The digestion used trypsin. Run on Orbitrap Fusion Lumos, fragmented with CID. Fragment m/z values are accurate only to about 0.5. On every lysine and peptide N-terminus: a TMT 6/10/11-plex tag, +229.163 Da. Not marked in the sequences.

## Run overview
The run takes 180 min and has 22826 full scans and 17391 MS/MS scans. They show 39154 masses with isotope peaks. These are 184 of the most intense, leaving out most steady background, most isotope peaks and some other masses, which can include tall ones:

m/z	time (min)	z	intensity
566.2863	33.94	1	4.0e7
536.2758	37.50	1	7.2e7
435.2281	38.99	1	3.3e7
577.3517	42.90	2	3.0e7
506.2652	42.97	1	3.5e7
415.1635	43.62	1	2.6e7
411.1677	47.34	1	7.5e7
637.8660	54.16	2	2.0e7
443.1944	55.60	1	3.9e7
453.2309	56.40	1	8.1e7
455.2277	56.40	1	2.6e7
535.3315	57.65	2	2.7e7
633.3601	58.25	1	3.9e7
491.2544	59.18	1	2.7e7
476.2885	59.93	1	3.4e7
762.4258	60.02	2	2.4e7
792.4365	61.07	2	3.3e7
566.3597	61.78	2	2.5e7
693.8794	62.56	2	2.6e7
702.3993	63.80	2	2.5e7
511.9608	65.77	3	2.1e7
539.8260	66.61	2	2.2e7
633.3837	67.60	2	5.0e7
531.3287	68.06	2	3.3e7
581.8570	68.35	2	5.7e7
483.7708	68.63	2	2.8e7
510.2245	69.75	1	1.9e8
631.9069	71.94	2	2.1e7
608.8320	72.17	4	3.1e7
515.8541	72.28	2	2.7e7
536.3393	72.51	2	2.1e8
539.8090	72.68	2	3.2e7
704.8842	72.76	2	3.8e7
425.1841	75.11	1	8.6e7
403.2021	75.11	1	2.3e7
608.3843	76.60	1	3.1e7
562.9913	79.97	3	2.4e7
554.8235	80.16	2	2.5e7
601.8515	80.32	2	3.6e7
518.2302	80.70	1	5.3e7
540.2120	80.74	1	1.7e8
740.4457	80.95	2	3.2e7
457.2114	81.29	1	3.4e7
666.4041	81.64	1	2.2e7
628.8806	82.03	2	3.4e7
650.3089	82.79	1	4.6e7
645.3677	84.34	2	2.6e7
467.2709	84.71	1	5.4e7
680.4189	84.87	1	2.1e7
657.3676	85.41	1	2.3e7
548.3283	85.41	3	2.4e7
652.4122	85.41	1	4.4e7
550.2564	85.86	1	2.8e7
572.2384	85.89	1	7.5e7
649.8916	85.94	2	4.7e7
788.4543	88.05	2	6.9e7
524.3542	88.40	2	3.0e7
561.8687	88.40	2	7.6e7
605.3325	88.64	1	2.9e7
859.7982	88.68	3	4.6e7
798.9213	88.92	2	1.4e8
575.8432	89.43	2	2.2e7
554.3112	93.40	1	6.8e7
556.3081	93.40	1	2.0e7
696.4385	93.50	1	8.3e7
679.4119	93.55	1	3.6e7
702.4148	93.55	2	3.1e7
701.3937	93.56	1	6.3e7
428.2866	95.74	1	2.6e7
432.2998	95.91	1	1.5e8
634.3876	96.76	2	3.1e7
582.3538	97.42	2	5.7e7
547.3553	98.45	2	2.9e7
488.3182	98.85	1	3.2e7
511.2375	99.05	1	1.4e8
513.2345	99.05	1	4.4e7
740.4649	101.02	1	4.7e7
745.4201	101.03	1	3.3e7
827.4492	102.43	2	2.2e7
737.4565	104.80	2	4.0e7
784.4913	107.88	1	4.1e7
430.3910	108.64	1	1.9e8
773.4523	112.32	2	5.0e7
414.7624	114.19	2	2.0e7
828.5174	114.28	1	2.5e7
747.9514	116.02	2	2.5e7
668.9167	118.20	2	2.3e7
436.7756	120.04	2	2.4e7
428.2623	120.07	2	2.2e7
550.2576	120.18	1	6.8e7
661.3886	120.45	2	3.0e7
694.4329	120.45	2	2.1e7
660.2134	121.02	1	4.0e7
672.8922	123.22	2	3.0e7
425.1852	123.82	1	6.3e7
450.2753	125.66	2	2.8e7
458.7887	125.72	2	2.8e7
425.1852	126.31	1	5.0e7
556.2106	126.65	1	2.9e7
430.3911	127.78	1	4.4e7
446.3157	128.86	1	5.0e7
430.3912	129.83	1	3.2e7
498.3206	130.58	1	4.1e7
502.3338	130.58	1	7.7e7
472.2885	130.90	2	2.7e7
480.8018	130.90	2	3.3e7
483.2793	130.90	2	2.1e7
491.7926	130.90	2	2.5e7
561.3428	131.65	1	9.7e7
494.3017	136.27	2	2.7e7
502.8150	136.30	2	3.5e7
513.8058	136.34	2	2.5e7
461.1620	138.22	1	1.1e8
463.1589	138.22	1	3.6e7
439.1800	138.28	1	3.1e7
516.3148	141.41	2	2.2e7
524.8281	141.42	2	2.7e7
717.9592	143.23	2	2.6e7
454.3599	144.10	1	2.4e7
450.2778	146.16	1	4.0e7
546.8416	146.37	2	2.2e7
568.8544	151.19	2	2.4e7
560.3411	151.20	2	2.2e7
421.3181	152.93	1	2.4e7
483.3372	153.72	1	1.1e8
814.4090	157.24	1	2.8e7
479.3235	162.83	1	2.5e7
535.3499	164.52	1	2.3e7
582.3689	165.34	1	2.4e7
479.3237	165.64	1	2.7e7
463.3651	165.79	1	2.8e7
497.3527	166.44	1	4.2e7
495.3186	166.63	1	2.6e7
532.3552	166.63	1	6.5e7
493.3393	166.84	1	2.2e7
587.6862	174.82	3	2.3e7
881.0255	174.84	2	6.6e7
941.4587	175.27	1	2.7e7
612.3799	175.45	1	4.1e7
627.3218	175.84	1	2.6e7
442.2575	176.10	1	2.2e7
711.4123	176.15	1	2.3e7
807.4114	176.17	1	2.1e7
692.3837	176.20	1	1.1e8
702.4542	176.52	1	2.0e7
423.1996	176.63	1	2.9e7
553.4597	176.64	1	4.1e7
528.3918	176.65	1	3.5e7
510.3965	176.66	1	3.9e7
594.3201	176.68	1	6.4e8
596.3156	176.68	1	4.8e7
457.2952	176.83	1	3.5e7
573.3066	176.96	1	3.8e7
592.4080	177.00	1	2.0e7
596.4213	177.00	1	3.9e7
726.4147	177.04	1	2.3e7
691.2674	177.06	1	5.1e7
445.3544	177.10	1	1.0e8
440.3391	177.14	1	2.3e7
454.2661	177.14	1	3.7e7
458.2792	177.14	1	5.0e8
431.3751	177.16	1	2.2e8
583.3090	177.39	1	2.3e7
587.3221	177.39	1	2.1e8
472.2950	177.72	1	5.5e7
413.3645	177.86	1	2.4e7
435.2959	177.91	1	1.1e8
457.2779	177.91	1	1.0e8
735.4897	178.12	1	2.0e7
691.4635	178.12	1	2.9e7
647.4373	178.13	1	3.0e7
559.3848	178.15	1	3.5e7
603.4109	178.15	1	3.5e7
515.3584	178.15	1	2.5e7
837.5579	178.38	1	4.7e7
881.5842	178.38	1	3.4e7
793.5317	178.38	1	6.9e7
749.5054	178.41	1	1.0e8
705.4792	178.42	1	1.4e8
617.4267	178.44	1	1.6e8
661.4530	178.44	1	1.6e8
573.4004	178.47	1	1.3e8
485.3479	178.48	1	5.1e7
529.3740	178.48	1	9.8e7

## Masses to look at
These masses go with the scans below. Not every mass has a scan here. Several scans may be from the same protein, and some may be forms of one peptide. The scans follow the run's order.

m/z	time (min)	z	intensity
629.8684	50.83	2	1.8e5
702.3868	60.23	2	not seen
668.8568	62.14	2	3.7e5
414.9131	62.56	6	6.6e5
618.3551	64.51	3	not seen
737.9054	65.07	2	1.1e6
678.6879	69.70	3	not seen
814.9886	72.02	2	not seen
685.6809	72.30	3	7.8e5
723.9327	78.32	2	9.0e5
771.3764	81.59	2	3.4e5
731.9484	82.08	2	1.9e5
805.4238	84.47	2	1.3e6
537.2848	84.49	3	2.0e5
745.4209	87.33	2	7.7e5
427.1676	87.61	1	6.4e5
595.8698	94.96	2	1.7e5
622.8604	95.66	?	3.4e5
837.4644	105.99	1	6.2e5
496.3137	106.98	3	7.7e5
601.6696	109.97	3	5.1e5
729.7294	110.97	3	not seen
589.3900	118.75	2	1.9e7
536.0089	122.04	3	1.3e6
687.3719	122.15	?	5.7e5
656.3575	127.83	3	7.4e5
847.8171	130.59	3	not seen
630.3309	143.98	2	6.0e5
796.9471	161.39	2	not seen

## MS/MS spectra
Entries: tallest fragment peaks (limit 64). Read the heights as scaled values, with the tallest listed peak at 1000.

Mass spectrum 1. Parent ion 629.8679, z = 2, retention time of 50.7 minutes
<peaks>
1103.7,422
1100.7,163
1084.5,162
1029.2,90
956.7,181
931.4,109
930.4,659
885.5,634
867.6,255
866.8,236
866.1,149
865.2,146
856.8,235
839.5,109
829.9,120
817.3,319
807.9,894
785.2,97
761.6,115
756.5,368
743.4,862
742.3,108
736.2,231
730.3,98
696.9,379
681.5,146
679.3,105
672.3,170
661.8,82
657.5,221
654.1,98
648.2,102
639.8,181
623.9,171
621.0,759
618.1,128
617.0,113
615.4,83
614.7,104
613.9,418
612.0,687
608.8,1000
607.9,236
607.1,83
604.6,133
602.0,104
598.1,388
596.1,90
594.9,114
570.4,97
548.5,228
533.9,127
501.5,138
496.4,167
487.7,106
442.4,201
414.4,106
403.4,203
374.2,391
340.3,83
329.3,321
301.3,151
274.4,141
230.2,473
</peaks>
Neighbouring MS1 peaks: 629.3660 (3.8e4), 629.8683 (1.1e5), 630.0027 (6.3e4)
Interpretation: VISQVEAQR
Confidence in the match: 99%
What each peak is: 621.0: precursor-H2O++, 930.4: y8, 885.5: b6, 374.2: y3, 756.5: b5, 329.3: b1, 817.3: y7, 867.6: b6-H2O, 657.5: b4, 442.4: b2, 956.7: b7, 1084.5: b8, 301.3: a1, 501.5: a3, 931.4: y8 isotope, 414.4: a2, 730.3: y6

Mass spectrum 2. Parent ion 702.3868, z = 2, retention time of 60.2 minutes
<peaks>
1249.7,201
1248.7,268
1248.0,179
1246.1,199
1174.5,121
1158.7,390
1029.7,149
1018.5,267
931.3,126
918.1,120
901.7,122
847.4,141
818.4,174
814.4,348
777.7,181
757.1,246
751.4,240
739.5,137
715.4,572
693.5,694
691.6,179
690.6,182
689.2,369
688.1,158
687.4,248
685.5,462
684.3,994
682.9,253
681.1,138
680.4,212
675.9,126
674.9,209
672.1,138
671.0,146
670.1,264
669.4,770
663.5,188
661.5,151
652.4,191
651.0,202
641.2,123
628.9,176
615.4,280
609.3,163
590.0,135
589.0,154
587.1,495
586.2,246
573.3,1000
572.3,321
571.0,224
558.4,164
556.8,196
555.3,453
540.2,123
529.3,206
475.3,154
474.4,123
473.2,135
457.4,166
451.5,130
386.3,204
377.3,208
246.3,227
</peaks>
Interpretation: GVSLEVSQEAR
Confidence in the match: 99%
What each peak is: 693.5: precursor-H2O++, 715.4: b5, 1158.7: b9, 689.2: y6, 814.4: b6, 1018.5: y9, 586.2: b4, 246.3: y2, 386.3: b2, 818.4: y7, 558.4: a4, 1029.7: b8, 473.2: b3, 931.3: y8

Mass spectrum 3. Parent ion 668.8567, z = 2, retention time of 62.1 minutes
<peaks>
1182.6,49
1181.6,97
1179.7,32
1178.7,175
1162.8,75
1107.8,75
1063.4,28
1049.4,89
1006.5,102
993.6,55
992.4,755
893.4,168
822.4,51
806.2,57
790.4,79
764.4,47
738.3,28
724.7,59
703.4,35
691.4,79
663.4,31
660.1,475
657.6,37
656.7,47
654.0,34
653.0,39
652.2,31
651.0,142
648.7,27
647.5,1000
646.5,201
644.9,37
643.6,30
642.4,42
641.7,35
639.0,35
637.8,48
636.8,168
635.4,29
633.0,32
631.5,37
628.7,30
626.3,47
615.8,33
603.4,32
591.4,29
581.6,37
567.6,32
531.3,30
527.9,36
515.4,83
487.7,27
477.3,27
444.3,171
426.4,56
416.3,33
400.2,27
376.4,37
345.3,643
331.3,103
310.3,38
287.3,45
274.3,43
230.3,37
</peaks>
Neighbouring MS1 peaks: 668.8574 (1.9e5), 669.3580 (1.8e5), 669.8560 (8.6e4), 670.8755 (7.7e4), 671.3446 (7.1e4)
Interpretation: TIAMGSSDGLR
Confidence in the match: 99%
What each peak is: 992.4: b8, 345.3: y3, 660.1: precursor-H2O++, 646.5: b4, 444.3: b2, 893.4: y9, 331.3: b1, 1006.5: y10, 1049.4: b9, 515.4: b3, 790.4: b6, 691.4: y7, 1162.8: b10, 426.4: b2-H2O, 993.6: b8 isotope, 822.4: y8, 274.3: y5++, 703.4: b5, 416.3: a2

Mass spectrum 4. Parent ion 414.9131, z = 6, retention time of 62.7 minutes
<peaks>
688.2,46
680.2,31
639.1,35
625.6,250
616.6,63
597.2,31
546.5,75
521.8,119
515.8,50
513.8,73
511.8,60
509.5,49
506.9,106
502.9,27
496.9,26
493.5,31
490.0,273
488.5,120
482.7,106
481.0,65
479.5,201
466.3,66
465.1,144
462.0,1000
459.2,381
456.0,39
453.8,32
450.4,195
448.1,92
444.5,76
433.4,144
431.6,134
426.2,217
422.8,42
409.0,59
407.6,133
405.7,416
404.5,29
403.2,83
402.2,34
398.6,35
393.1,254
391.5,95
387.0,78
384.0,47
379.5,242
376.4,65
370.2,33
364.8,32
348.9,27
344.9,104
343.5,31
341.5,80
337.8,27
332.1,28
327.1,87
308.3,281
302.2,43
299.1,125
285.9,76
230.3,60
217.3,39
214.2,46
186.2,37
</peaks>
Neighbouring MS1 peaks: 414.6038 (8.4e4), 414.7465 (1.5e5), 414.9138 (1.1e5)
Interpretation: TKPHVNVGTIGHVDHGK with an M+1 precursor
Confidence in the match: 70%
Runners-up: TKPHVN[Deamidated]VGTIGHVDHGK, probability 10%
The extra dalton could be deamidation or an isotope peak.
What each peak is (first sequence): 462.0: b4++, 490.0: y7++, 625.6: y10++, 450.4: y11+++, 433.4: y2, 465.1: b9+++, 431.6: b8+++, 488.5: y12+++, 344.9: b2++, 376.4: y1

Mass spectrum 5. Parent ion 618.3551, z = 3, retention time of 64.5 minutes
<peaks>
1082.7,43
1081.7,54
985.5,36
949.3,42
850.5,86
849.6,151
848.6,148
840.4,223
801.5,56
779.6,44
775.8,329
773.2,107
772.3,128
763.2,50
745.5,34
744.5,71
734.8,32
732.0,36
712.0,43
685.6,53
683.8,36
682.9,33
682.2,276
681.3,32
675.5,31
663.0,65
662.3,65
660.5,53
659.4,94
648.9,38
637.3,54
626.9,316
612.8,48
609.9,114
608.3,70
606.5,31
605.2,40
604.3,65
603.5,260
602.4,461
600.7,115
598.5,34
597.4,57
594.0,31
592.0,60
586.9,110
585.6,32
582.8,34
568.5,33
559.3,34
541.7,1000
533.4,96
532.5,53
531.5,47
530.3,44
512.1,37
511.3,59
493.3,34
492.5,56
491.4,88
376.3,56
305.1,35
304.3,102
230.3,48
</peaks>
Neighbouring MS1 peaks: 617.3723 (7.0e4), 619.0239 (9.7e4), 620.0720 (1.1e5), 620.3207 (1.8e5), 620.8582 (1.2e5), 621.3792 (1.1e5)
Interpretation: VTGN[Deamidated]GLPPKPEER
Confidence in the match: 95%
What each peak is: 541.7: y7++, 602.4: b4, 775.8: b11++, 840.4: b12++, 772.3: b6, 304.3: y2, 659.4: b5, 1081.7: y7, 660.5: b5 isotope, 763.2: y12++, 530.3: y4, 1082.7: y7 isotope

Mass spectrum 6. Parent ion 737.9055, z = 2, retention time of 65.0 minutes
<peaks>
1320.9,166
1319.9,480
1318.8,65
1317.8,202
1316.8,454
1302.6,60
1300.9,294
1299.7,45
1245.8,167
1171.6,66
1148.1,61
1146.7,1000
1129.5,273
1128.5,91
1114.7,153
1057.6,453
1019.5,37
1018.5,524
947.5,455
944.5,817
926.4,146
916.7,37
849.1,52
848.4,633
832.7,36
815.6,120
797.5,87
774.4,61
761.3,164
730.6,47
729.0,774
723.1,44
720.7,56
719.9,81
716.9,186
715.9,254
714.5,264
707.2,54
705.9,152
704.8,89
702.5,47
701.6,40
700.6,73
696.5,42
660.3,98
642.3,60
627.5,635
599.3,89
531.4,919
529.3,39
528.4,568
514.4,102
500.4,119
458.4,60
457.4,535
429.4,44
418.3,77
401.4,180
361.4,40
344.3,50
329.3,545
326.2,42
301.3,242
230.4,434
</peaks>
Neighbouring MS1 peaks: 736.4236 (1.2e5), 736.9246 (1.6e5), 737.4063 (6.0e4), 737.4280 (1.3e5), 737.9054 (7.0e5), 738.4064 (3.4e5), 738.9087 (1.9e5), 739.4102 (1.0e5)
Interpretation: VQAVSTELGGER
Confidence in the match: 99%
What each peak is: 1146.7: y11, 531.4: y5, 944.5: b7, 729.0: precursor-H2O++, 627.5: b4, 848.4: y8, 528.4: b3, 329.3: b1, 457.4: b2, 1018.5: y10, 947.5: y9, 1057.6: b8, 1129.5: y11-NH3, 714.5: b5, 301.3: a1, 761.3: y7, 1114.7: b9, 815.6: b6, 500.4: a3, 514.4: y5-NH3, 660.3: y6, 1128.5: y11-H2O, 797.5: b6-H2O, 418.3: y4, 1171.6: b10, 458.4: b2 isotope, 642.3: y6-H2O, 344.3: y3-NH3, 429.4: a2, 696.5: b5-H2O, 361.4: y3, 529.3: b3 isotope, 1019.5: y10 isotope

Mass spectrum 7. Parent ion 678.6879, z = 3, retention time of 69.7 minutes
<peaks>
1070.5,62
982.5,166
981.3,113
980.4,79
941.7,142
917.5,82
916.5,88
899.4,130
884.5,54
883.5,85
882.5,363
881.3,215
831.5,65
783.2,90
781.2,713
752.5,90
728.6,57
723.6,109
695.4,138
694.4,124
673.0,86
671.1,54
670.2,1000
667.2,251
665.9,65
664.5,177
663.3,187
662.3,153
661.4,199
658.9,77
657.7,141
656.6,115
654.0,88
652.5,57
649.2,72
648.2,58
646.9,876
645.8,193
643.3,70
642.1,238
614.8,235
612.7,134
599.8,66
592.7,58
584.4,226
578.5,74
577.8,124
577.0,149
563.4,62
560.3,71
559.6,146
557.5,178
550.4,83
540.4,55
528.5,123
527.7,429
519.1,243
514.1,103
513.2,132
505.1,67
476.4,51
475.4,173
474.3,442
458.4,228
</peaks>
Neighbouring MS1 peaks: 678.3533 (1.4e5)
Interpretation: GITIN[Deamidated]TSHVEYDTPTR
Confidence in the match: 25%
Runners-up: GITINTSHVEYDTPTR with an M+1 precursor, probability 15%
The extra dalton could be deamidation or an isotope peak.
What each peak is (first sequence): 781.2: b12++, 474.3: y4, 527.7: b8++, 642.1: b10++, 881.3: y7, 475.4: y4 isotope, 559.6: y9++, 723.6: b11++, 752.5: y6, 673.0: precursor-H2O+++, 980.4: y8, 831.5: b13++

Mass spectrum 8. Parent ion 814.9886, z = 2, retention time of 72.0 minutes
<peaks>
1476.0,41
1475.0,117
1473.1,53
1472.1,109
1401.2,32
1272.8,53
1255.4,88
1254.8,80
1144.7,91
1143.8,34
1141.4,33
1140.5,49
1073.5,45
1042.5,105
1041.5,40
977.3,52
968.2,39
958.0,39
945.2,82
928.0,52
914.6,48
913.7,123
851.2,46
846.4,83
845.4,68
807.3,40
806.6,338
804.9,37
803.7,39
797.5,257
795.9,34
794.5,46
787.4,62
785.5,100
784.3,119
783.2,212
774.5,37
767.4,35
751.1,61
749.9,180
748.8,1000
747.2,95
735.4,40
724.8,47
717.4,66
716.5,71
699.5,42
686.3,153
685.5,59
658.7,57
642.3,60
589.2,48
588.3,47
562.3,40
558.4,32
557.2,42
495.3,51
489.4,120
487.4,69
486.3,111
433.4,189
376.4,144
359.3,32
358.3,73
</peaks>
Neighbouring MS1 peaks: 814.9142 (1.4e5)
Interpretation: QQAQVEQVLK
Confidence in the match: 99%
What each peak is: 376.4: y1, 913.7: b6, 489.4: y2, 486.3: b2, 1254.8: y9-NH3, 716.5: y4, 685.5: b4, 914.6: b6 isotope, 588.3: y3, 557.2: b3, 699.5: y4-NH3, 1041.5: b7, 767.4: b5-NH3, 1143.8: y8

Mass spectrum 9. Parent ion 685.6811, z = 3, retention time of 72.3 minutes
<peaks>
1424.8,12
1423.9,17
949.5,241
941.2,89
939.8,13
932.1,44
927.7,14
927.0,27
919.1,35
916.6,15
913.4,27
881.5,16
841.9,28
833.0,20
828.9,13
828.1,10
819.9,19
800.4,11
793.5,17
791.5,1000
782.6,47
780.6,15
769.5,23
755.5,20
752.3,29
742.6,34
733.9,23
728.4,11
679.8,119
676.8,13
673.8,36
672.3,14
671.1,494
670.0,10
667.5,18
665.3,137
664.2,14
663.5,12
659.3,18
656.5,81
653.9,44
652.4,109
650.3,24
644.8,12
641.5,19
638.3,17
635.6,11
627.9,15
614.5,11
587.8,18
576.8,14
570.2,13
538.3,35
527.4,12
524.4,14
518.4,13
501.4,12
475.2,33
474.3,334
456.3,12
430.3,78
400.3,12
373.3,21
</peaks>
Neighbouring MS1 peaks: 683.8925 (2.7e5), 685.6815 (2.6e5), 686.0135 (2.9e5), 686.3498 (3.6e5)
Interpretation: GITINTSHVEYDTPTR with a sodium ion in place of a proton (+21.982 Da) (unlocalised)
Confidence in the match: 90%
What each peak is: 791.5: b12++, 474.3: y4, 679.8: precursor-H2O+++, 652.4: b10++, 941.2: b15++, 782.6: b12-H2O++, 932.1: b15-H2O++, 475.2: y4 isotope, 752.3: y6, 841.9: b13++, 733.9: b11++, 373.3: y3

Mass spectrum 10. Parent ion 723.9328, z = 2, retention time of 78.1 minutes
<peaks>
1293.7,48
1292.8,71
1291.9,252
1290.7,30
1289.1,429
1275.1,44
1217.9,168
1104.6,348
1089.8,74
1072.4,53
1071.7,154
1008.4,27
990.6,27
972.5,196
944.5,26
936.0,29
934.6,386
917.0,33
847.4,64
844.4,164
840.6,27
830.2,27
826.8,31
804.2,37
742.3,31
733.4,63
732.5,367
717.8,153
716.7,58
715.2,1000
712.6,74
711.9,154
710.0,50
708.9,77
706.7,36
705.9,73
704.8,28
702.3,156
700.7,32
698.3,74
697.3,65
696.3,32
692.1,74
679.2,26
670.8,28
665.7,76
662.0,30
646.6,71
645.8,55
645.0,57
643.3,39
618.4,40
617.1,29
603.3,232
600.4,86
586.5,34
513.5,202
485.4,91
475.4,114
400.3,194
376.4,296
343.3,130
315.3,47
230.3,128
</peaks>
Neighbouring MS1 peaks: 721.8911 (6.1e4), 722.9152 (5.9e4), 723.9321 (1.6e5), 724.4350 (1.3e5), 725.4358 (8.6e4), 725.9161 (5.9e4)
Interpretation: LGISDEQVK
Confidence in the match: 99%
What each peak is: 715.2: precursor-H2O++, 934.6: y6, 732.5: y4, 1104.6: y8, 376.4: y1, 603.3: y3, 513.5: b3, 972.5: b7, 400.3: b2, 844.4: b6, 1071.7: b8, 343.3: b1, 475.4: y2, 485.4: a3, 600.4: b4, 847.4: y5, 733.4: y4 isotope, 315.3: a1, 586.5: y3-NH3, 944.5: a7

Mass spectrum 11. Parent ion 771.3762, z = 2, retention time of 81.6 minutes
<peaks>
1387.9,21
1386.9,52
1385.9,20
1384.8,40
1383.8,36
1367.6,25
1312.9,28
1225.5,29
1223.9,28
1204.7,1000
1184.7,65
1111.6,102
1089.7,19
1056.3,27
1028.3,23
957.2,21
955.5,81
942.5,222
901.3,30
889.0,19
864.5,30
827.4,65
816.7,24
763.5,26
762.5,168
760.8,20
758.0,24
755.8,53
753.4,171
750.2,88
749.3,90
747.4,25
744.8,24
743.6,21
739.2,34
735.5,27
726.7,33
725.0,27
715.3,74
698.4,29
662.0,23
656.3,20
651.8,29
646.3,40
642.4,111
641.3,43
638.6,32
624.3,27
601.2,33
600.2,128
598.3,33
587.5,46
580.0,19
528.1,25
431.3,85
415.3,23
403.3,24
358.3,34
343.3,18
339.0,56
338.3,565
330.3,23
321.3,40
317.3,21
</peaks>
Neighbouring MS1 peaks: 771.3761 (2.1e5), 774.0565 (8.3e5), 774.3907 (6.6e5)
Interpretation: SNPLGEDFDYR
Confidence in the match: 99%
What each peak is: 1204.7: b9, 338.3: y2, 942.5: b7, 762.5: precursor-H2O++, 600.2: y4, 1111.6: y9, 431.3: b2, 715.3: y5, 827.4: b6, 641.3: b4, 358.3: y5++, 601.2: y4 isotope, 901.3: y7, 1225.5: y10, 624.3: b4-NH3, 1367.6: b10, 528.1: b3, 403.3: a2, 317.3: b1, 1089.7: b8

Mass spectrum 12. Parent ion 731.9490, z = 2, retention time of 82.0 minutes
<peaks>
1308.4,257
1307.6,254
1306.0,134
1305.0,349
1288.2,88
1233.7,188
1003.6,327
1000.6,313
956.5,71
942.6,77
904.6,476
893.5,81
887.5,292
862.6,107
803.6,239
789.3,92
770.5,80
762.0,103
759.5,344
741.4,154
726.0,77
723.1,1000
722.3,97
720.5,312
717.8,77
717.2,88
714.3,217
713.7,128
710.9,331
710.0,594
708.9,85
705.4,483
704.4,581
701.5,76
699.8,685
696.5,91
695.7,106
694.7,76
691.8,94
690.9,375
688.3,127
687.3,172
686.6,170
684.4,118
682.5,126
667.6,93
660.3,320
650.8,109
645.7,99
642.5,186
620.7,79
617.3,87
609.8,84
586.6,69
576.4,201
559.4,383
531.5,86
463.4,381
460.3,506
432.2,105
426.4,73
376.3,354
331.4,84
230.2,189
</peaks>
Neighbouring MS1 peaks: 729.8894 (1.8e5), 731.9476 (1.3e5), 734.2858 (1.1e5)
Interpretation: TEVTVQLSK
Confidence in the match: 99%
What each peak is: 723.1: precursor-H2O++, 704.4: y4, 460.3: b2, 904.6: y6, 559.4: b3, 463.4: y2, 376.3: y1, 759.5: b5, 1003.6: y7, 660.3: b4, 1000.6: b7, 887.5: b6, 803.6: y5, 576.4: y3, 642.5: b4-H2O, 741.4: b5-H2O, 432.2: a2

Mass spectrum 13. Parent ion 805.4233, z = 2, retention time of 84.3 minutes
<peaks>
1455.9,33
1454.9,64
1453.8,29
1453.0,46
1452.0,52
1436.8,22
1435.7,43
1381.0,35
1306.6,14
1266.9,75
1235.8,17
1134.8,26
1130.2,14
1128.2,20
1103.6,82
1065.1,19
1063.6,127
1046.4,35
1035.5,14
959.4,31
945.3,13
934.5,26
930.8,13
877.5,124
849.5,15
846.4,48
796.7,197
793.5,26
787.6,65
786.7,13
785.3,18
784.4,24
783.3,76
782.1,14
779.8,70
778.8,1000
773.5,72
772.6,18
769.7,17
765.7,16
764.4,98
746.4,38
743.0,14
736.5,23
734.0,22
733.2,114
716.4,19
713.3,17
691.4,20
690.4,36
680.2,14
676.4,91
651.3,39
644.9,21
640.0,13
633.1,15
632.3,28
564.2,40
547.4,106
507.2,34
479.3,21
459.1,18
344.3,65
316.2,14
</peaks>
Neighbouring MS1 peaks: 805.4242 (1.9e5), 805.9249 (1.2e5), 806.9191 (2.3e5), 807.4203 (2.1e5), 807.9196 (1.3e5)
Interpretation: NYGSLIGEATAER
Confidence in the match: 99%
What each peak is: 796.7: precursor-H2O++, 1063.6: b8, 877.5: b6, 733.2: y7, 547.4: y5 or b3-NH3, 764.4: b5, 676.4: y6, 1103.6: y11, 344.3: b1, 846.4: y8, 1435.7: b12, 564.2: b3, 651.3: b4, 746.4: b5-H2O, 507.2: b2, 959.4: y9, 934.5: b7, 1134.8: b9, 736.5: a5, 1436.8: b12 isotope, 479.3: a2

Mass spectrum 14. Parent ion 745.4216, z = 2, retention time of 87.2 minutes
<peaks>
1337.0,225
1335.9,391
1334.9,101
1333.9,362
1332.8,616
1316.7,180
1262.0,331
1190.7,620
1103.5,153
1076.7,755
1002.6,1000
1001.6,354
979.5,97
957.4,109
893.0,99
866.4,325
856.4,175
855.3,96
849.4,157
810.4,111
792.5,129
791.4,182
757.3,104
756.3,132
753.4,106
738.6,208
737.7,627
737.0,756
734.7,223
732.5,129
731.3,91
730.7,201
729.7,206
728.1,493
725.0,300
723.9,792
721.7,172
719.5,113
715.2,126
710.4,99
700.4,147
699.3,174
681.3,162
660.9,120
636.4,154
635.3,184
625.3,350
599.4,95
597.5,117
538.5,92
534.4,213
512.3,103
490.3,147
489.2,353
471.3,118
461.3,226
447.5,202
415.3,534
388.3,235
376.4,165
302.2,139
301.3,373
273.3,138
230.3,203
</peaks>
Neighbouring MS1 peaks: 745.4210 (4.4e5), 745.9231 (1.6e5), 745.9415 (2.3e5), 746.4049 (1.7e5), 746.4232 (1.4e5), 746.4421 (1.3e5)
Interpretation: ASTPLGVGGFGAAR
Confidence in the match: 90%
What each peak is: 301.3: b1, 1001.6: y11, 489.2: b3, 388.3: b2, 461.3: a3, 635.3: y7, 791.4: y9, 699.3: b5, 490.3: b3 isotope, 273.3: a1, 471.3: b3-H2O

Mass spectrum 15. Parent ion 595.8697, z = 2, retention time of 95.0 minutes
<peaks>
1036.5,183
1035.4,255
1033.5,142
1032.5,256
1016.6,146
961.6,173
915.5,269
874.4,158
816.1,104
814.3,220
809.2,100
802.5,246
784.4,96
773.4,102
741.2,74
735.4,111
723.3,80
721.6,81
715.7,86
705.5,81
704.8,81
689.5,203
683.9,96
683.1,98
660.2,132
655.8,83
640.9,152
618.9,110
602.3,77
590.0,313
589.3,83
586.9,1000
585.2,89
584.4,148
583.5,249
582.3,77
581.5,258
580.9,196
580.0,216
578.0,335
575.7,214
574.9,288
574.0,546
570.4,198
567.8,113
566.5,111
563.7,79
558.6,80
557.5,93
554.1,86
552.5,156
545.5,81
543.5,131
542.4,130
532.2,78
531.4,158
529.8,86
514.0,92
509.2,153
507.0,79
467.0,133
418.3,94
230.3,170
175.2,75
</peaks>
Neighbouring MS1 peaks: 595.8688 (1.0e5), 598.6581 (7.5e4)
Interpretation: STIASLITR
Confidence in the match: 99%
What each peak is: 586.9: precursor-H2O++, 915.5: b7, 802.5: b6, 689.5: b5, 531.4: b3, 874.4: y8, 1016.6: b8, 660.2: y6, 773.4: y7, 784.4: b6-H2O, 418.3: b2, 589.3: y5, 602.3: b4, 175.2: y1

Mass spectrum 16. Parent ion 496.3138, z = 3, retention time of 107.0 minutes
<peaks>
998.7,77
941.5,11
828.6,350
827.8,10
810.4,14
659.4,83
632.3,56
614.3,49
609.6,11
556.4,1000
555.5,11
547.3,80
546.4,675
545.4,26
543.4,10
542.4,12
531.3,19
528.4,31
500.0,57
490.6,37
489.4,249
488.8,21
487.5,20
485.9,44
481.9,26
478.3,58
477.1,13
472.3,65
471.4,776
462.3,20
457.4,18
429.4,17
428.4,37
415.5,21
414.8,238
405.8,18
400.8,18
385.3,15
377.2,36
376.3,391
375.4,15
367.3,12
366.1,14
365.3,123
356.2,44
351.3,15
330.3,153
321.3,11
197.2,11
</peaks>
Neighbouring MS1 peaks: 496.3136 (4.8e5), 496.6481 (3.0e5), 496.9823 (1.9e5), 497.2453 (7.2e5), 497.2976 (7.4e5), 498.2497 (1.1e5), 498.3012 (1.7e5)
Interpretation: SVDTPVIGLK
Confidence in the match: 99%
What each peak is: 556.4: b9++, 471.4: b7++ or y2-H2O, 546.4: y3, 376.3: y1, 828.6: b6, 489.4: y2, 414.8: b6++, 330.3: y4++, 365.3: b5++, 659.4: y4, 998.7: b8, 500.0: b8++, 632.3: b4, 614.3: b4-H2O, 356.2: b5-H2O++, 428.4: y6++, 377.2: y1 isotope, 528.4: y3-H2O

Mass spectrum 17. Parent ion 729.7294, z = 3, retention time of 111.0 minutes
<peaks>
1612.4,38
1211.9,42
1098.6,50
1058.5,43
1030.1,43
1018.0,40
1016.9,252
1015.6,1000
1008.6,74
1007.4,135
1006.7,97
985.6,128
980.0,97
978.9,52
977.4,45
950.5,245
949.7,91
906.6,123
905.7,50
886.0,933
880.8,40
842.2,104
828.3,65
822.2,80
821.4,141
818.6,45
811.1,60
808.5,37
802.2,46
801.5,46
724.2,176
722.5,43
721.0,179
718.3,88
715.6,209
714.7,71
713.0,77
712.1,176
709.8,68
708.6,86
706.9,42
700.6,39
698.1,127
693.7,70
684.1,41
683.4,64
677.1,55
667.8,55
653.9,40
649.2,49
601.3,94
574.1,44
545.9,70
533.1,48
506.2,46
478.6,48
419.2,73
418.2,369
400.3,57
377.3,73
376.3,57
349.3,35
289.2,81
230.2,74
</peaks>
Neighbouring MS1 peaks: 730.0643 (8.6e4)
Interpretation: FESEVYILSKDEGGR
Confidence in the match: 99%
What each peak is: 886.0: b11++, 418.2: y4, 821.4: b5, 1007.4: b14++, 949.7: b12++, 289.2: y3, 419.2: y4 isotope, 377.3: b1, 545.9: y8++, 828.3: b10++, 649.2: b9++, 533.1: y5, 506.2: b2, 977.4: y7, 722.5: b4, 684.1: y10++, 349.3: a1

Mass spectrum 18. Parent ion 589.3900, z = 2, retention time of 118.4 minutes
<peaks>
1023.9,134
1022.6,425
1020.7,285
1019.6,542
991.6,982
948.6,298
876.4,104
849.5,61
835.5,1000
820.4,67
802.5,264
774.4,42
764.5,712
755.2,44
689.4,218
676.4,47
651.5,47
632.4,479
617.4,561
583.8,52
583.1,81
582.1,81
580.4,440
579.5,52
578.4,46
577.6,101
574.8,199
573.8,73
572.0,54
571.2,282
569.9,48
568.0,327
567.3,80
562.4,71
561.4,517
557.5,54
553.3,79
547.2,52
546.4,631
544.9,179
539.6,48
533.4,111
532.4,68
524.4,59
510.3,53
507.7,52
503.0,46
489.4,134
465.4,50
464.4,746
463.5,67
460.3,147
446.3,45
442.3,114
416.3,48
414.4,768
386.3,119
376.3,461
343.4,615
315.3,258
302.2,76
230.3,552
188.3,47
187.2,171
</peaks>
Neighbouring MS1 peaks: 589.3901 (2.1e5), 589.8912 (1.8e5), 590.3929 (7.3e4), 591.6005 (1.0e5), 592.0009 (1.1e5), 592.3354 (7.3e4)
Interpretation: LAFAGLK
Confidence in the match: 99%
What each peak is: 835.5: y6, 414.4: b2, 764.5: y5, 546.4: y3, 343.4: b1, 617.4: y4, 561.4: b3, 632.4: b4, 376.3: y1, 580.4: precursor-H2O++, 802.5: b6, 315.3: a1, 689.4: b5, 489.4: y2, 386.3: a2, 533.4: a3, 562.4: b3 isotope

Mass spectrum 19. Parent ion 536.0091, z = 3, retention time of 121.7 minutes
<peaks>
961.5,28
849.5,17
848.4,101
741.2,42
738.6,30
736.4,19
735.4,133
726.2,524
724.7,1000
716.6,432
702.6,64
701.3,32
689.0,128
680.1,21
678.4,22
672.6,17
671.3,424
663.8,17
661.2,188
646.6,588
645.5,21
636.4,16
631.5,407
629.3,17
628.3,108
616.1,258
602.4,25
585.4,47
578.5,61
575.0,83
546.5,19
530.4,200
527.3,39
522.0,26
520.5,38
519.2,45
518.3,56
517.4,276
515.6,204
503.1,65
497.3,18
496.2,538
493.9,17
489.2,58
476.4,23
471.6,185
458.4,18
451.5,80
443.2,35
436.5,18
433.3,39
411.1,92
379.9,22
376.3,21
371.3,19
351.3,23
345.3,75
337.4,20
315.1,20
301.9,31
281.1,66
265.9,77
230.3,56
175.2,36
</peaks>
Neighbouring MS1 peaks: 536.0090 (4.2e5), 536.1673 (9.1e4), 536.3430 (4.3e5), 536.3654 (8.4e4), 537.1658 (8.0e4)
Interpretation: DLGYGLLLKR
Confidence in the match: 99%
What each peak is: 716.6: b9++, 631.5: y9++, 515.6: b3 or y2-NH3, 530.4: precursor-H2O+++, 735.4: b5, 848.4: b6, 575.0: y8++, 345.3: b1, 175.2: y1, 961.5: b7, 379.9: y4++, 678.4: b4, 645.5: y3, 736.4: b5 isotope, 849.5: b6 isotope

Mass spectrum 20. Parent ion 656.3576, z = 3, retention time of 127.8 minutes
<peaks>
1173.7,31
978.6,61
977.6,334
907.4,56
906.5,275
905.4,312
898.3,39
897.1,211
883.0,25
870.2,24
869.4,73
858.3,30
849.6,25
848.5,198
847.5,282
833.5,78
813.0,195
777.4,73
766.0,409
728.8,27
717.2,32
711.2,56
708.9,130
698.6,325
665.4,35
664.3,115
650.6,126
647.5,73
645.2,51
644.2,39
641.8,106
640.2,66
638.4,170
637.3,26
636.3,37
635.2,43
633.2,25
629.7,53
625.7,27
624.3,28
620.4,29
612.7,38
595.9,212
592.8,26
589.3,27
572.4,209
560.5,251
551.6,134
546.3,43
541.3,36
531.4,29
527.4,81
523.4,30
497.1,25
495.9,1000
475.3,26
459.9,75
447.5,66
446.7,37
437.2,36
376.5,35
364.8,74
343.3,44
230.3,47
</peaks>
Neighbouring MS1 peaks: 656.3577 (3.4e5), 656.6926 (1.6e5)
Interpretation: IGGDRFDEAIINYVR
Confidence in the match: 99%
What each peak is: 495.9: b7++, 766.0: b12++, 977.6: y8, 698.6: y11++, 847.5: b13++ or a6, 560.5: b8++, 595.9: b9++, 897.1: b14++, 572.4: b4, 813.0: y14++, 551.6: b8-H2O++ or b8-NH3++, 708.9: b11++, 650.6: precursor-H2O+++, 664.3: y5, 364.8: b5++, 777.4: y6, 978.6: y8 isotope, 343.3: b1, 437.2: y3, 665.4: y5 isotope, 620.4: y10++

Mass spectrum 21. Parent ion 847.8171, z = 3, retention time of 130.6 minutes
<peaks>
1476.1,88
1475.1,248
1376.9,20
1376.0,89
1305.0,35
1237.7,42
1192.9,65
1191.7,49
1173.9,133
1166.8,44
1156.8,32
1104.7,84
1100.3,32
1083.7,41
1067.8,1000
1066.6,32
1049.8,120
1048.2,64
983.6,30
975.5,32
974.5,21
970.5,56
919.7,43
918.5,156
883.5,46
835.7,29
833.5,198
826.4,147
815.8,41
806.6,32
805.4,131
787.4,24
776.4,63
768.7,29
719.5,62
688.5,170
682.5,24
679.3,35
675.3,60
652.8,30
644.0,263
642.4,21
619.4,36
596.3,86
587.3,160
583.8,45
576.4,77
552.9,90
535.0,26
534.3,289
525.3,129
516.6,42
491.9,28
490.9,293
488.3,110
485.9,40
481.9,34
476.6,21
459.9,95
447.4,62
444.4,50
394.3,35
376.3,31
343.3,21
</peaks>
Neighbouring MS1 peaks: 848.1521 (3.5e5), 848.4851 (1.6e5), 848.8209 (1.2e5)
Interpretation: LTPTYLGESIAVPHGTVEAK
Confidence in the match: 99%
What each peak is: 1067.8: y8, 534.3: y8++, 644.0: b10-H2O++, 833.5: y6, 688.5: b11++, 918.5: b6, 805.4: b5, 1049.8: y18++, 488.3: b7++, 459.9: b6++, 552.9: b8++, 596.3: b9++, 1104.7: b8, 576.4: y3, 1048.2: b18++, 776.4: y5, 447.4: y2, 719.5: y12++, 675.3: y4, 970.5: y7, 444.4: b2, 1191.7: b9, 883.5: b15++, 583.8: y9++, 1166.8: y9, 919.7: b6 isotope, 1237.7: y10, 1083.7: b19++, 485.9: y7++, 619.4: y10++, 1100.3: y19++, 806.6: b5 isotope, 975.5: b7, 376.3: y1, 983.6: b17++, 652.8: b10++, 787.4: b5-H2O, 642.4: b4, 974.5: b17-H2O++, 343.3: b1

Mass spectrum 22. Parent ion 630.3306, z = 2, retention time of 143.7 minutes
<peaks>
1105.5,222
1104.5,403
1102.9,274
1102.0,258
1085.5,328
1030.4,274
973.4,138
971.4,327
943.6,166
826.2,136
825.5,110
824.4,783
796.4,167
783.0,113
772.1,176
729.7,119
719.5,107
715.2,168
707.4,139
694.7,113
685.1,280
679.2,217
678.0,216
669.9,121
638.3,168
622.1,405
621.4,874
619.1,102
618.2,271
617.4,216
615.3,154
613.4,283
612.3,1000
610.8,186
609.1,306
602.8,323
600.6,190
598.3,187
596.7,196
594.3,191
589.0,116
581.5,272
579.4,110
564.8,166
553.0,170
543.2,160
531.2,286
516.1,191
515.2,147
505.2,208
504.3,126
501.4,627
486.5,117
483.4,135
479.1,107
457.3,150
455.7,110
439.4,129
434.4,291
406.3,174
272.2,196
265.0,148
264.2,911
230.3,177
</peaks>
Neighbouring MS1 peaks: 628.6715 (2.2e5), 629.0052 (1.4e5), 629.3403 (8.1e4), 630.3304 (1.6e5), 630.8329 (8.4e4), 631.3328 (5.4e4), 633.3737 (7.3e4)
Interpretation: GFFGWFNR
Confidence in the match: 99%
What each peak is: 621.4: precursor-H2O++, 824.4: b5, 1085.5: b7, 971.4: b6, 679.2: y5, 638.3: b4, 796.4: a5, 973.4: y7, 826.2: y6, 825.5: b5 isotope

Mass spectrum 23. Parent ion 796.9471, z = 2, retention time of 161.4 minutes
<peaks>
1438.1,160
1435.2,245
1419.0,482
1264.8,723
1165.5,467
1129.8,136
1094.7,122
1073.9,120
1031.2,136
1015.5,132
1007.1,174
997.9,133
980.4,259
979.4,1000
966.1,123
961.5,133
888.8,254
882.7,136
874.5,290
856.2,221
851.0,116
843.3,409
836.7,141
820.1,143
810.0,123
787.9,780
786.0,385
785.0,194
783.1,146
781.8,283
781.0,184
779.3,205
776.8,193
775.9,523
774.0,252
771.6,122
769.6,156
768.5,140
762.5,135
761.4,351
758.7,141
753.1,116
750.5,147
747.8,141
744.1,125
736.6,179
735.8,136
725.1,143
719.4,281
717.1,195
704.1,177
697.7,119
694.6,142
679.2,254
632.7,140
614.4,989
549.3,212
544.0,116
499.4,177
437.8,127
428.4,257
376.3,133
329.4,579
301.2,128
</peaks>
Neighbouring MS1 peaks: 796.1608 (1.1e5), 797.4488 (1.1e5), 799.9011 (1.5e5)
Interpretation: VVADFLSSVGVDR
Confidence in the match: 99%
What each peak is: 979.4: y9, 614.4: b4, 787.9: precursor-H2O++, 1264.8: y12, 329.4: b1, 1419.0: b12, 1165.5: y11, 761.4: b5, 874.5: b6, 719.4: y7, 980.4: y9 isotope, 428.4: b2, 499.4: b3, 762.5: b5 isotope, 961.5: b7 or y9-H2O, 301.2: a1, 1094.7: y10

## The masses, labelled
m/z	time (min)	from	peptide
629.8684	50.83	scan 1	VISQVEAQR
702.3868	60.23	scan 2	GVSLEVSQEAR
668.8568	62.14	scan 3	TIAMGSSDGLR
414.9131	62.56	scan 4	TKPHVNVGTIGHVDHGK with an M+1 precursor (uncertain)
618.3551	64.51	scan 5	VTGN[Deamidated]GLPPKPEER
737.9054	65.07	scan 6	VQAVSTELGGER
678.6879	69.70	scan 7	GITIN[Deamidated]TSHVEYDTPTR (only a guess)
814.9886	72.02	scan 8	QQAQVEQVLK
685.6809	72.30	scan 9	GITINTSHVEYDTPTR with a sodium ion in place of a proton (+21.982 Da) (unlocalised)
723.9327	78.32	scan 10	LGISDEQVK
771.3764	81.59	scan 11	SNPLGEDFDYR
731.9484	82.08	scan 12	TEVTVQLSK
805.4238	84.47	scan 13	NYGSLIGEATAER
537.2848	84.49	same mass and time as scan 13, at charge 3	NYGSLIGEATAER
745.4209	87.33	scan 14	ASTPLGVGGFGAAR
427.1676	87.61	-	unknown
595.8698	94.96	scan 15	STIASLITR
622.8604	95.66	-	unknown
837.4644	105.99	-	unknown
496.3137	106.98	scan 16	SVDTPVIGLK
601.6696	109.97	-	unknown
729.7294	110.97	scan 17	FESEVYILSKDEGGR
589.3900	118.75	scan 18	LAFAGLK
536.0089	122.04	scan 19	DLGYGLLLKR
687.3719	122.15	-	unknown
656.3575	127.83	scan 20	IGGDRFDEAIINYVR
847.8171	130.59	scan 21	LTPTYLGESIAVPHGTVEAK
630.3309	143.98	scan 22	GFFGWFNR
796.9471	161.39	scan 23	VVADFLSSVGVDR